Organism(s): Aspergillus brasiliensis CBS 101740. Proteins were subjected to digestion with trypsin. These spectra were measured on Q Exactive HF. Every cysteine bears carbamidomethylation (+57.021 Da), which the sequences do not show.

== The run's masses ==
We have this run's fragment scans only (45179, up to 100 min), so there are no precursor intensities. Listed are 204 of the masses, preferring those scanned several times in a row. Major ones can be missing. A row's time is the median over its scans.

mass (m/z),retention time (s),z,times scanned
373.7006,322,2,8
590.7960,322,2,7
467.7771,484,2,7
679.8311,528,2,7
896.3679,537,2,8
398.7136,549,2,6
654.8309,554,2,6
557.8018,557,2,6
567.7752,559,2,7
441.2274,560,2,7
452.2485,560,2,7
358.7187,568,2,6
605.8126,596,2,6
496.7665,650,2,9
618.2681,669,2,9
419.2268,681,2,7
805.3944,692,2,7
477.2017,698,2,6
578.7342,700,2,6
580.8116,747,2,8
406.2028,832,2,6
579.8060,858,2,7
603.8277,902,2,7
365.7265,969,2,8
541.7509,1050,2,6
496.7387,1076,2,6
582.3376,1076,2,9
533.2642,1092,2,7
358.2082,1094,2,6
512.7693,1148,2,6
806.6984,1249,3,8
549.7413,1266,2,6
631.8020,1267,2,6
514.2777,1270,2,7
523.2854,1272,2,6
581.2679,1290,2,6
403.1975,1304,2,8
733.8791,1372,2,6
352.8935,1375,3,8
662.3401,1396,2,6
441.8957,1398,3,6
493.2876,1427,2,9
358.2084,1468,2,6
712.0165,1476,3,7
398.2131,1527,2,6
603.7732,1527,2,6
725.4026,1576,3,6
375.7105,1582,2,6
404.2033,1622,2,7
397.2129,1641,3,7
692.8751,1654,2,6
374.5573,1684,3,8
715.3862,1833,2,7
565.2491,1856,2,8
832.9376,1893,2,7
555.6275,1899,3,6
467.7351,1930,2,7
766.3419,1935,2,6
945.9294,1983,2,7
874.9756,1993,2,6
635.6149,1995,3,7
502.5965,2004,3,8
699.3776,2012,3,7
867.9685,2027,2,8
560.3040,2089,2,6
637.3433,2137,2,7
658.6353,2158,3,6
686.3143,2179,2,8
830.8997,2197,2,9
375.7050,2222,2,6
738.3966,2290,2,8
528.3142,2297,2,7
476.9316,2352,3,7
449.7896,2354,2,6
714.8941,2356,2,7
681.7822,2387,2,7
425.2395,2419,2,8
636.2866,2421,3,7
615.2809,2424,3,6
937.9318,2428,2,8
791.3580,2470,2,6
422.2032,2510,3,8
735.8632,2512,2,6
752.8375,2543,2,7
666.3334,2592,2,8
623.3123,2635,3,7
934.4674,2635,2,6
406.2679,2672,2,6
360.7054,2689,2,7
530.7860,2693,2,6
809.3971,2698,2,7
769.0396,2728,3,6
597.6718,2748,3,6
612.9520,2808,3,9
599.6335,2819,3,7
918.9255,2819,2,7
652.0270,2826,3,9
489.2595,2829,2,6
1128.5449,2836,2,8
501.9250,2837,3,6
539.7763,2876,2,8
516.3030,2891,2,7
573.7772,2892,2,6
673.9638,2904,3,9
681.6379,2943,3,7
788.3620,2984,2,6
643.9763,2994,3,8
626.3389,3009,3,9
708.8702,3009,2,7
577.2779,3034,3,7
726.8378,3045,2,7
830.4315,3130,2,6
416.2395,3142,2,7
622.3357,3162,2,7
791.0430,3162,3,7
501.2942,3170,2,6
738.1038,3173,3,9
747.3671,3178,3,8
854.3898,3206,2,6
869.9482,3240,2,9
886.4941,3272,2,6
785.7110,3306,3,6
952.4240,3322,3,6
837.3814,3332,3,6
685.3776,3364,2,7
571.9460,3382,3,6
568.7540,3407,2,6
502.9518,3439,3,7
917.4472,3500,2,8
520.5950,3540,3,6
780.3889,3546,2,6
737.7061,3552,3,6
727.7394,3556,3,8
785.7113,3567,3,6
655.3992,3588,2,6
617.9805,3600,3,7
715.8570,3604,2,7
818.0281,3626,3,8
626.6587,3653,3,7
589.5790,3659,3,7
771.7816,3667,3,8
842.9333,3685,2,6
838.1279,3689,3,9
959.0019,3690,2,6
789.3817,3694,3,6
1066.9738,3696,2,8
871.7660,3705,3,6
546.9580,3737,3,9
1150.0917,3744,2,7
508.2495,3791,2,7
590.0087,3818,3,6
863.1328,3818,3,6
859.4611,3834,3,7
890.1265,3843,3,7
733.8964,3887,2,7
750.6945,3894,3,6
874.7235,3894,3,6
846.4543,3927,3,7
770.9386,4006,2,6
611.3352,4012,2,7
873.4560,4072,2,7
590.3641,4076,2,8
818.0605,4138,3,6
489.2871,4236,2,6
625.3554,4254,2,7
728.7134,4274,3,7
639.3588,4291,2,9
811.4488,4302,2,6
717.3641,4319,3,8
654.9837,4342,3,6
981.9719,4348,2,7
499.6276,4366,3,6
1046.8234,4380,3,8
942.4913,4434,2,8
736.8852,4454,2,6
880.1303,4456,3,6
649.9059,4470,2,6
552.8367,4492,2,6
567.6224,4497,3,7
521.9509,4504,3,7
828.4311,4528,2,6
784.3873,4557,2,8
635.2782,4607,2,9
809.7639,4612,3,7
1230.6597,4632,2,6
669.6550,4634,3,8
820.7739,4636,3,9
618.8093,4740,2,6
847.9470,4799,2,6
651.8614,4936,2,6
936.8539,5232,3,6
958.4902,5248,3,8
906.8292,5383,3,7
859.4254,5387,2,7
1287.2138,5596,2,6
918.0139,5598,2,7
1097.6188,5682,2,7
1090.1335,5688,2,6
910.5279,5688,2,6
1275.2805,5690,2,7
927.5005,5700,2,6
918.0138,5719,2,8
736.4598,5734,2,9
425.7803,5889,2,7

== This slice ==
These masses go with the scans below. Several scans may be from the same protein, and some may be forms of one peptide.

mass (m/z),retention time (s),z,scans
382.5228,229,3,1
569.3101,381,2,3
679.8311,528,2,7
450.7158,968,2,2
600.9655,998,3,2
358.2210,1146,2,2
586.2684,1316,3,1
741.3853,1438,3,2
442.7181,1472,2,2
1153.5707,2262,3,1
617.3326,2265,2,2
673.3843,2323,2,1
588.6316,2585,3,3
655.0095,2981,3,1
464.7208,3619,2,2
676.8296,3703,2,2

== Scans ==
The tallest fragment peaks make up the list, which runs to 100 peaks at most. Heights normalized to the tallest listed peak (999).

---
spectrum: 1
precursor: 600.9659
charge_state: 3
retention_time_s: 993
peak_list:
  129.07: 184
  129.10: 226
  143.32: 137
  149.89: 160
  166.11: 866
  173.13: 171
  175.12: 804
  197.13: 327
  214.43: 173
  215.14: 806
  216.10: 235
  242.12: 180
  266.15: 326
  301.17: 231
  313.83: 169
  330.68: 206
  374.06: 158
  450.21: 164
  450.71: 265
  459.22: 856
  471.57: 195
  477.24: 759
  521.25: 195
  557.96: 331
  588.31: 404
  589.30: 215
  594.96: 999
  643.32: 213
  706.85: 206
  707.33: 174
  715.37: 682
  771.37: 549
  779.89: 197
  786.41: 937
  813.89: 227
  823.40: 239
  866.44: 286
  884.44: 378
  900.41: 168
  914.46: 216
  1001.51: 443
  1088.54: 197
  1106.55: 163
What each peak is: precursor-H2O+++ = 594.96, y2++ = 166.11, y7++ = 459.22, a2+ = 215.14, y1+ = 175.12, y11+++ = 477.24, y6-H2O+ = 771.37, b7+ = 884.44, y4++ = 266.15, b7-H2O+ = 866.44, y7-NH3++ = 450.71, b13++ = 813.89, y5-NH3+ = 643.32, y11-NH3++ = 706.85, y5++ = 330.68, y12++ = 779.89, y7-NH3+ = 900.41
Putative IDs:
* EIEQRLDQEEAERR [firm]
Source protein: Eisosome protein 1 (ASPBRDRAFT_45014, A0A1L9UGF9)
Probable co-eluting peptide: LSSQANPSIER (2+), giving y6+ = 715.37, y7+ = 786.41, y8+ = 914.46, y9+ = 1001.51, y10+ = 1088.54

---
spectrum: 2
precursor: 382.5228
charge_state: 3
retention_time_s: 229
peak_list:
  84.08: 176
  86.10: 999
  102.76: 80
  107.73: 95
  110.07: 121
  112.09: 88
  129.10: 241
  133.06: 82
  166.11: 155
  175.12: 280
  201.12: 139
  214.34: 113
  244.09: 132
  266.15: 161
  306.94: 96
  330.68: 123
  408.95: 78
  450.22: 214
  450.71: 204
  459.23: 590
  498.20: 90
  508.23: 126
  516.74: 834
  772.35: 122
Relative to scan 1, this peptide measures about 655.33 Da lighter. Recurring here: scan 1's y1+, y2++, y4++, y5++ and y7++.
What each peak is: Imm-L/I = 86.10, y8++ = 516.74, y7++ = 459.23, y1+ = 175.12, y7-H2O++ = 450.22, y7-NH3++ = 450.71, y4++ = 266.15, y2++ = 166.11, a2+ = 201.12, int. DQ = 244.09, y8-NH3++ = 508.23, y5++ = 330.68, y6-NH3+ = 772.35, Imm-R-NH3 = 112.09
Putative IDs:
* LDQEEAERR [firm]
Source protein: Eisosome protein 1 (ASPBRDRAFT_45014, A0A1L9UGF9)

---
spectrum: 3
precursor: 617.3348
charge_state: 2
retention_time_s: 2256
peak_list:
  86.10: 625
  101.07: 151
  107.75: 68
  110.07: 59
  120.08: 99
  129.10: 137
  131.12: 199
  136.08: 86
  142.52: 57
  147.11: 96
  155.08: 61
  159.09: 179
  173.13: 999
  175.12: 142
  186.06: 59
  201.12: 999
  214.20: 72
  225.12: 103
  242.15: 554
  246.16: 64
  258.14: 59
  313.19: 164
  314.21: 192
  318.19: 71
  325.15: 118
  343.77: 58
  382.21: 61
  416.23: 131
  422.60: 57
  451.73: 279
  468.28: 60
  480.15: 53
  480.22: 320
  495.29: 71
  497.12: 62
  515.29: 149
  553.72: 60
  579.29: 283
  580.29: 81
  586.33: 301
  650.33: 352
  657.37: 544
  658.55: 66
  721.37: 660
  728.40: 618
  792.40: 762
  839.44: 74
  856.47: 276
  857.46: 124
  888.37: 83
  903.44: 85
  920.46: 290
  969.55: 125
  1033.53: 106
What each peak is: b2+ = 201.12, a2+ = 173.13, y8+ = 792.40, y7+ = 721.37, Imm-L/I = 86.10, y8-CH4SO+ = 728.40, int. LQ = 242.15, y7-CH4SO+ = 657.37, y6+ = 650.33, y4+ = 480.22, y6-CH4SO+ = 586.33, y9+ = 920.46, y5+ = 579.29, y9-H2O++ = 451.73, y9-CH4SO+ = 856.47, b3+ = 314.21, int. LQA = 313.19, Imm-Q = 101.07, y5-CH4SO+ = 515.29, y1+ = 175.12, y4-CH4SO+ = 416.23, y10-CH4SO+ = 969.55, b5-H2O+ = 495.29, y2+ = 246.16, int. AVS = 258.14
Putative IDs:
* SILQAAAVSM[+15.9949]AR [firm]
Source protein: Eisosome protein 1 (ASPBRDRAFT_45014, A0A1L9UGF9)

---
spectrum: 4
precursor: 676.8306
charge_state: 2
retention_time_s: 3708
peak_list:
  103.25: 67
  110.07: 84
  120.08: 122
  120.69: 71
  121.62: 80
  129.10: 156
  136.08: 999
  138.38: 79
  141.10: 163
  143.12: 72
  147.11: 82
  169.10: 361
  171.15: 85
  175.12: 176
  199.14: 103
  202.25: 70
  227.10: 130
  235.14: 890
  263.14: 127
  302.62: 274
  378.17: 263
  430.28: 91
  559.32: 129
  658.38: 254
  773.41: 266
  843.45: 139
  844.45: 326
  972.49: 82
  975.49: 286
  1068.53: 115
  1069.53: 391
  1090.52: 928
What each peak is: Imm-Y = 136.08, y10+ = 1090.52, a2+ = 235.14, y8+ = 844.45, y9+ = 975.49, y7+ = 773.41, b3+ = 378.17, y6+ = 658.38, y1+ = 175.12, y5+ = 559.32, b2+ = 263.14, y4+ = 430.28
Putative IDs:
* YVDMADVEAIAR [firm]
Source protein: Eisosome protein 1 (ASPBRDRAFT_45014, A0A1L9UGF9)

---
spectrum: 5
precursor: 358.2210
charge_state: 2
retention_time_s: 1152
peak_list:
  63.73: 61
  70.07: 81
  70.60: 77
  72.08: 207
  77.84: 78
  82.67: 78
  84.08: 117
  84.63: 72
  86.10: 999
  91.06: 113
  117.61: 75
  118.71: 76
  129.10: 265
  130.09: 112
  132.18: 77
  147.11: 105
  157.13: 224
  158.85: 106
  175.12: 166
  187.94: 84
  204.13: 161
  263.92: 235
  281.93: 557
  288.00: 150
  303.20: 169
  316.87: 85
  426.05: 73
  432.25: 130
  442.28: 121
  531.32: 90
What each peak is: Imm-L/I = 86.10, y1-H2O+ = 129.10, a2+ = 157.13, Imm-V = 72.08, y3+ = 303.20, y2+ = 204.13, y4+ = 432.25, Imm-K-NH3 = 84.08, y1-NH3+ = 130.09, y1+ = 147.11
Putative IDs:
* IAVEVGK [good]
Source protein: Eukaryotic translation initiation factor 3 subunit K (ASPBRDRAFT_196149, A0A1L9UJZ5)

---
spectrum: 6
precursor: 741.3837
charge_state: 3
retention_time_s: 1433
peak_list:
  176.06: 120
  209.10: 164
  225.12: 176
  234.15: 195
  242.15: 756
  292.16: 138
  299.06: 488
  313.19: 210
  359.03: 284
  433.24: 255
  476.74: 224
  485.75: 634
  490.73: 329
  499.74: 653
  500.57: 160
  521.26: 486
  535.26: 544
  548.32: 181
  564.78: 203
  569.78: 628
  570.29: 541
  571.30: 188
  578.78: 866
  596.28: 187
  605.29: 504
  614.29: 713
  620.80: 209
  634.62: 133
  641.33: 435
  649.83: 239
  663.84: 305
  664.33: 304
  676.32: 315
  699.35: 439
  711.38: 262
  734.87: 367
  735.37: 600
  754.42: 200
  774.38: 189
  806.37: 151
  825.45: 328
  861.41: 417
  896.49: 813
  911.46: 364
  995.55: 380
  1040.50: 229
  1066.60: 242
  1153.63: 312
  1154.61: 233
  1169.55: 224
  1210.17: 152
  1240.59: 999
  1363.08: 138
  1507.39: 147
What each peak is: b12++ = 578.78, y9+ = 896.49, int. AVA = 242.15, b13++ = 614.29, b10++ = 499.74, b12-H2O++ = 569.78, precursor-H2O+++ = 735.37, b11++ = 535.26, b13-H2O++ = 605.29, b15++ = 699.35, y6+ = 641.33, b9+ = 861.41, y10+ = 995.55, b16++ = 734.87, b10-H2O++ = 490.73, y8+ = 825.45, y12+ = 1153.63, b14++ = 663.84, y4+ = 433.24, y11+ = 1066.60, int. AVAA = 313.19, y7+ = 754.42, y2+ = 234.15, b8+ = 774.38, int. HA = 209.10
Putative IDs:
* ATGSRPGFSHASAVAALAHAQSK [firm]
Source protein: Eisosome protein 1 (ASPBRDRAFT_45014, A0A1L9UGF9)

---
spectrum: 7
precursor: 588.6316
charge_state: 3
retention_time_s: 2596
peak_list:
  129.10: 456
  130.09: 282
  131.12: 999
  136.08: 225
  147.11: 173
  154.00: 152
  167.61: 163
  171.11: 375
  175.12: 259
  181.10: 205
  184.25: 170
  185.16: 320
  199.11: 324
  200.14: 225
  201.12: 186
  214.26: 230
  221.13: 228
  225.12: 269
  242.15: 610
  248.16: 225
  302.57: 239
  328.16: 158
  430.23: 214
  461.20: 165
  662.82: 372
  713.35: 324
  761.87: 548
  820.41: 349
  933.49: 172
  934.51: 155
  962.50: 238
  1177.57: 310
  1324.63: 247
What each peak is: b2+ = 242.15, y13++ = 761.87, y1-H2O+ = 129.10, int. PT-CO = 171.11, y11++ = 662.82, y7+ = 820.41, int. PT = 199.11, y12++ = 713.35, y10+ = 1177.57, y1-NH3+ = 130.09, b2-NH3+ = 225.12, y11+ = 1324.63, y2+ = 248.16, y4-H2O+ = 430.23, int. PT-H2O = 181.10, y1+ = 147.11, y8+ = 933.49
Putative IDs:
* LQPTFDEITDRAETK [firm]
Source protein: Eisosome protein 1 (ASPBRDRAFT_45014, A0A1L9UGF9)

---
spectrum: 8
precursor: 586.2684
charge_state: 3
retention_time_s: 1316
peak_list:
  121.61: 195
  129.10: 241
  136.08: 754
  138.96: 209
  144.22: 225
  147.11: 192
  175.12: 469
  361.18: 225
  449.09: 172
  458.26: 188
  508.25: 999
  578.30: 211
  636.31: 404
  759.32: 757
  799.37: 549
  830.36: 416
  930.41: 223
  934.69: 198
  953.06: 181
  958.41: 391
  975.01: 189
What each peak is: y4+ = 508.25, b6+ = 759.32, Imm-Y = 136.08, y6+ = 799.37, y1+ = 175.12, b7+ = 830.36, y5+ = 636.31, b8+ = 958.41, y3+ = 361.18
Putative IDs:
* ERQETDAQYQFADR [firm]
Source protein: Eisosome protein 1 (ASPBRDRAFT_45014, A0A1L9UGF9)

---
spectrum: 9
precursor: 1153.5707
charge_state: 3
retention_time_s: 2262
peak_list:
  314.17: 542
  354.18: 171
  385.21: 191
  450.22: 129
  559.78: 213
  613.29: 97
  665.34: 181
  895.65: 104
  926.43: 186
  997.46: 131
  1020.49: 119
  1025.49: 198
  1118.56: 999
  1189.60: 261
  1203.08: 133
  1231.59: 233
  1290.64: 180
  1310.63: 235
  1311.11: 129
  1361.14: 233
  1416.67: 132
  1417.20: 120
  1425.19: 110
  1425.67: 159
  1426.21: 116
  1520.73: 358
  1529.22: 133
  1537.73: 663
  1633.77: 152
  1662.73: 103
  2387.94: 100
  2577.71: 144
What each peak is: y11+ = 1118.56, y32++ = 1537.73, b3+ = 314.17, y15+ = 1520.73, y12+ = 1189.60, b14+ = 1310.63, y29++ = 1361.14, y26++ = 1231.59, y11++ = 559.78, b4+ = 385.21, y6+ = 665.34, y13+ = 1290.64, int. PQQ = 354.18, y25++ = 1203.08, y32-NH3++ = 1529.22, y30-NH3++ = 1416.67, y4+ = 450.22, y30++ = 1425.19, int. PQQTSA = 613.29
Putative IDs:
* AEIAPQQTSAGGAQATNTGAITETAPGEAVSKSESK [good]
Source protein: Eisosome protein 1 (ASPBRDRAFT_45014, A0A1L9UGF9)

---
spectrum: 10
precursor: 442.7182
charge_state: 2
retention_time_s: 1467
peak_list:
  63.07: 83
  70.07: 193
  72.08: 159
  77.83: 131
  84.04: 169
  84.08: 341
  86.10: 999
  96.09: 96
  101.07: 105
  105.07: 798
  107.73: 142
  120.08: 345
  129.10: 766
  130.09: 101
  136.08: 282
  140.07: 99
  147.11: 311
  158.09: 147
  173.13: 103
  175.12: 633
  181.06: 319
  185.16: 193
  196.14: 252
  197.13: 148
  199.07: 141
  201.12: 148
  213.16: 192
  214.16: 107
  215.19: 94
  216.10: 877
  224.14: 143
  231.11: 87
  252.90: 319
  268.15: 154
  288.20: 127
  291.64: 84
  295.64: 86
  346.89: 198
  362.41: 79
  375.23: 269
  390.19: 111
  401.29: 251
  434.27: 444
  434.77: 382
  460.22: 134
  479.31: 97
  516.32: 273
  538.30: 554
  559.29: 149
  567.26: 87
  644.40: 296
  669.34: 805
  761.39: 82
What each peak is: Imm-L/I = 86.10, b2+ = 216.10, y5+ = 669.34, y1+ = 175.12, y4+ = 538.30, Imm-Y = 136.08, y3+ = 375.23, Imm-Q-NH3 = 84.04, y1-NH3+ = 158.09, b2-NH3+ = 199.07, y2+ = 288.20, y6-H2O++ = 390.19, Imm-Q = 101.07
Putative IDs:
* SQMYSLR [firm]
Source protein: Eisosome protein 1 (ASPBRDRAFT_45014, A0A1L9UGF9)

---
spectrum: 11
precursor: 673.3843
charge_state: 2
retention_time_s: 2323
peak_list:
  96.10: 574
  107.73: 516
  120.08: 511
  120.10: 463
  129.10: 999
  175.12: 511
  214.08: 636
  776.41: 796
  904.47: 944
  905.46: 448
What each peak is: y9+ = 904.47, y8+ = 776.41, y1+ = 175.12
Putative IDs:
* KSILQAAAVSMAR [good]
Source protein: Eisosome protein 1 (ASPBRDRAFT_45014, A0A1L9UGF9)

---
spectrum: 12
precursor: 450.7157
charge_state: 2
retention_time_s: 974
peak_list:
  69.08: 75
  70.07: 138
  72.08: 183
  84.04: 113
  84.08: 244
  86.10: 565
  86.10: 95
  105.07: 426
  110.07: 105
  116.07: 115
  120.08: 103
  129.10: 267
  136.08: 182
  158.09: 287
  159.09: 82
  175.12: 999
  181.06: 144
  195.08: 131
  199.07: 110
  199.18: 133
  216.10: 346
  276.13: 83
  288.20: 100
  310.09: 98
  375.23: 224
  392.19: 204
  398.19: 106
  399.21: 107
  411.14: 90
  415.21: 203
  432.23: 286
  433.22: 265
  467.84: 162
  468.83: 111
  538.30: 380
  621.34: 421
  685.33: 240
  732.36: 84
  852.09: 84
Compared with scan 10, this peptide measures about 16.00 Da heavier. Recurring here: that scan's b2+, y1+, y2+, y3+ and y4+. Shifted by that mass: that scan's y5+ to 685.33.
What each peak is: y1+ = 175.12, Imm-L/I = 86.10, y5-CH4SO+ = 621.34, y4+ = 538.30, b2+ = 216.10, y1-NH3+ = 158.09, y5+ = 685.33, y3+ = 375.23, Imm-Y = 136.08, Imm-Q-NH3 = 84.04, b2-NH3+ = 199.07, y6-H2O++ = 398.19, y2+ = 288.20
Putative IDs:
* SQM[+15.9949]YSLR [firm]
Source protein: Eisosome protein 1 (ASPBRDRAFT_45014, A0A1L9UGF9)

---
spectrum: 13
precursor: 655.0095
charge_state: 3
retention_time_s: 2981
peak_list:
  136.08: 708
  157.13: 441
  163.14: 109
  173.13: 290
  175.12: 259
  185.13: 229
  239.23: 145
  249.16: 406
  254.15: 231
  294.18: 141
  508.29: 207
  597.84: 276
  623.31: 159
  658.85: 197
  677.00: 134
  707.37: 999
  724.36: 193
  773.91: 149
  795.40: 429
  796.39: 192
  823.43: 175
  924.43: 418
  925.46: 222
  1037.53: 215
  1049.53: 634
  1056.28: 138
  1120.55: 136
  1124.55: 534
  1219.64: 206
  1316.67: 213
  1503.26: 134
What each peak is: y12++ = 707.37, Imm-Y = 136.08, y8+ = 1049.53, a2+ = 249.16, y1+ = 175.12, y16++ = 925.46, y11+ = 1316.67, y10+ = 1219.64, y11++ = 658.85, y6+ = 823.43, y9+ = 1120.55
Putative IDs:
* LYTATPPVAPELEDYKR [firm]
Source protein: Eisosome protein 1 (ASPBRDRAFT_45014, A0A1L9UGF9)

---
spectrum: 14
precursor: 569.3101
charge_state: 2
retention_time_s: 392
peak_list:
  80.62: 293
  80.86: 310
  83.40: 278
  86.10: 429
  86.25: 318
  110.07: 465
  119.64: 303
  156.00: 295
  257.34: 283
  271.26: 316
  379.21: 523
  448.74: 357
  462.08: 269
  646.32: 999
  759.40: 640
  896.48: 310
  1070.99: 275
What each peak is: y6+ = 646.32, y7+ = 759.40, b3+ = 379.21, Imm-H = 110.07, Imm-L/I = 86.10, y8++ = 448.74
Putative IDs:
* IQHIANTNAR [good]
Source protein: Eisosome protein 1 (ASPBRDRAFT_45014, A0A1L9UGF9)

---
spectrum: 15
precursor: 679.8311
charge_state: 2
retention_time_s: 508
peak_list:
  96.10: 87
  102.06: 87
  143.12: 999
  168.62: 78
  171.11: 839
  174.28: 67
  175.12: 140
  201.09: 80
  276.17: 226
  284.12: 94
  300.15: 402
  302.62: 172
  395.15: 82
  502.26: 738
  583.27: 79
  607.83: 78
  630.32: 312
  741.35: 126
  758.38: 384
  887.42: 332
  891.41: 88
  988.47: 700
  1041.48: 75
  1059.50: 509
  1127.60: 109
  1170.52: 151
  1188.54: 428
What each peak is: a2+ = 143.12, b2+ = 171.11, y4+ = 502.26, y8+ = 988.47, y9+ = 1059.50, y10+ = 1188.54, b3+ = 300.15, y6+ = 758.38, y7+ = 887.42, y5+ = 630.32, y2+ = 276.17, y10-H2O+ = 1170.52, y1+ = 175.12, y6-NH3+ = 741.35, Imm-E = 102.06, int. EA = 201.09, b6-H2O+ = 583.27, y9-H2O+ = 1041.48
Putative IDs:
* AVEATEQQPETR [firm]
Source protein: Eisosome protein 1 (ASPBRDRAFT_45014, A0A1L9UGF9)

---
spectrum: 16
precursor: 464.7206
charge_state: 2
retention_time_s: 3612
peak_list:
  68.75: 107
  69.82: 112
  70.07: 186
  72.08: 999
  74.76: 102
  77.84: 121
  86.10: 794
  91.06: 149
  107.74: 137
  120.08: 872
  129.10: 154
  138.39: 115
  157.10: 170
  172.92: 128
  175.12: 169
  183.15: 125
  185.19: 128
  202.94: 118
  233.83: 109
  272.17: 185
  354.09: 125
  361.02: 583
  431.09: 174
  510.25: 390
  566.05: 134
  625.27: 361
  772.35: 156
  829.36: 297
What each peak is: Imm-V = 72.08, Imm-F = 120.08, y4+ = 510.25, y5+ = 625.27, y7+ = 829.36, b2+ = 157.10, y1+ = 175.12, a2+ = 129.10
Putative IDs:
* VGFDMFGR [firm]
Source protein: Eukaryotic translation initiation factor 3 subunit K (ASPBRDRAFT_196149, A0A1L9UJZ5)

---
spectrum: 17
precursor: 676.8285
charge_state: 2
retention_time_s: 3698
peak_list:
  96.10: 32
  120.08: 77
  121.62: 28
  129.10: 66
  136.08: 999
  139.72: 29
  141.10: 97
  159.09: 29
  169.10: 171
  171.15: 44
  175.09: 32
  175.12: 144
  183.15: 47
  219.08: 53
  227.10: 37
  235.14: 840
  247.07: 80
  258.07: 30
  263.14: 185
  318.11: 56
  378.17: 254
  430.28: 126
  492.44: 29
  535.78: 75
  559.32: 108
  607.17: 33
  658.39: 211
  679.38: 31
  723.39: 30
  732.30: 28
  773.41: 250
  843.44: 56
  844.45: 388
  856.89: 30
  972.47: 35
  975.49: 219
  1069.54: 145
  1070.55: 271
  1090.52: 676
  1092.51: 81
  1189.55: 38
The same precursor as scan 4 and at about the same time. Shared peaks include that scan's y1+, y4+, y5+, y6+, y7+, y8+, y9+ and y10+.
What each peak is: Imm-Y = 136.08, a2+ = 235.14, y10+ = 1090.52, y8+ = 844.45, b3+ = 378.17, y7+ = 773.41, y9+ = 975.49, y6+ = 658.39, b2+ = 263.14, y1+ = 175.12, y4+ = 430.28, y5+ = 559.32, int. DM = 247.07, int. DMA = 318.11, int. DM-CO = 219.08
Putative IDs:
* YVDMADVEAIAR [firm]
Source protein: Eisosome protein 1 (ASPBRDRAFT_45014, A0A1L9UGF9)

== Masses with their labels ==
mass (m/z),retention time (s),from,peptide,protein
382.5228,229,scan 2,LDQEEAERR,Eisosome protein 1 (A0A1L9UGF9)
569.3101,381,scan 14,IQHIANTNAR,Eisosome protein 1 (A0A1L9UGF9)
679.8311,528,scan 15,AVEATEQQPETR,Eisosome protein 1 (A0A1L9UGF9)
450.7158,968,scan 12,SQM[+15.9949]YSLR,Eisosome protein 1 (A0A1L9UGF9)
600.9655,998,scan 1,EIEQRLDQEEAERR,Eisosome protein 1 (A0A1L9UGF9)
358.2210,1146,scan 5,IAVEVGK,Eukaryotic translation initiation factor 3 subunit K (A0A1L9UJZ5)
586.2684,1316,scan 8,ERQETDAQYQFADR,Eisosome protein 1 (A0A1L9UGF9)
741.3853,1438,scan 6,ATGSRPGFSHASAVAALAHAQSK,Eisosome protein 1 (A0A1L9UGF9)
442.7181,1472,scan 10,SQMYSLR,Eisosome protein 1 (A0A1L9UGF9)
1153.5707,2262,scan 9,AEIAPQQTSAGGAQATNTGAITETAPGEAVSKSESK,Eisosome protein 1 (A0A1L9UGF9)
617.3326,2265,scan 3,SILQAAAVSM[+15.9949]AR,Eisosome protein 1 (A0A1L9UGF9)
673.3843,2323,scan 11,KSILQAAAVSMAR,Eisosome protein 1 (A0A1L9UGF9)
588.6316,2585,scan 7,LQPTFDEITDRAETK,Eisosome protein 1 (A0A1L9UGF9)
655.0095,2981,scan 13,LYTATPPVAPELEDYKR,Eisosome protein 1 (A0A1L9UGF9)
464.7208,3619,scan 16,VGFDMFGR,Eukaryotic translation initiation factor 3 subunit K (A0A1L9UJZ5)
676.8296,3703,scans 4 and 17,YVDMADVEAIAR,Eisosome protein 1 (A0A1L9UGF9)

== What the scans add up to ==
- Scans 1, 2, 3, 4, 6, 7, 8, 9, 10, 11, 12, 13, 14, 15 and 17: 13 peptides of Eisosome protein 1 (ASPBRDRAFT_45014, A0A1L9UGF9). These scans cover residues 59-81, 199-238, 340-346, 407-420, 428-439, 442-456, 460-473, 537-572 and 632-643 of its 856 residues.
- Scans 5 and 16: 2 peptides of Eukaryotic translation initiation factor 3 subunit K (ASPBRDRAFT_196149, A0A1L9UJZ5). These scans cover residues 166-172 and 234-241 of its 251 residues.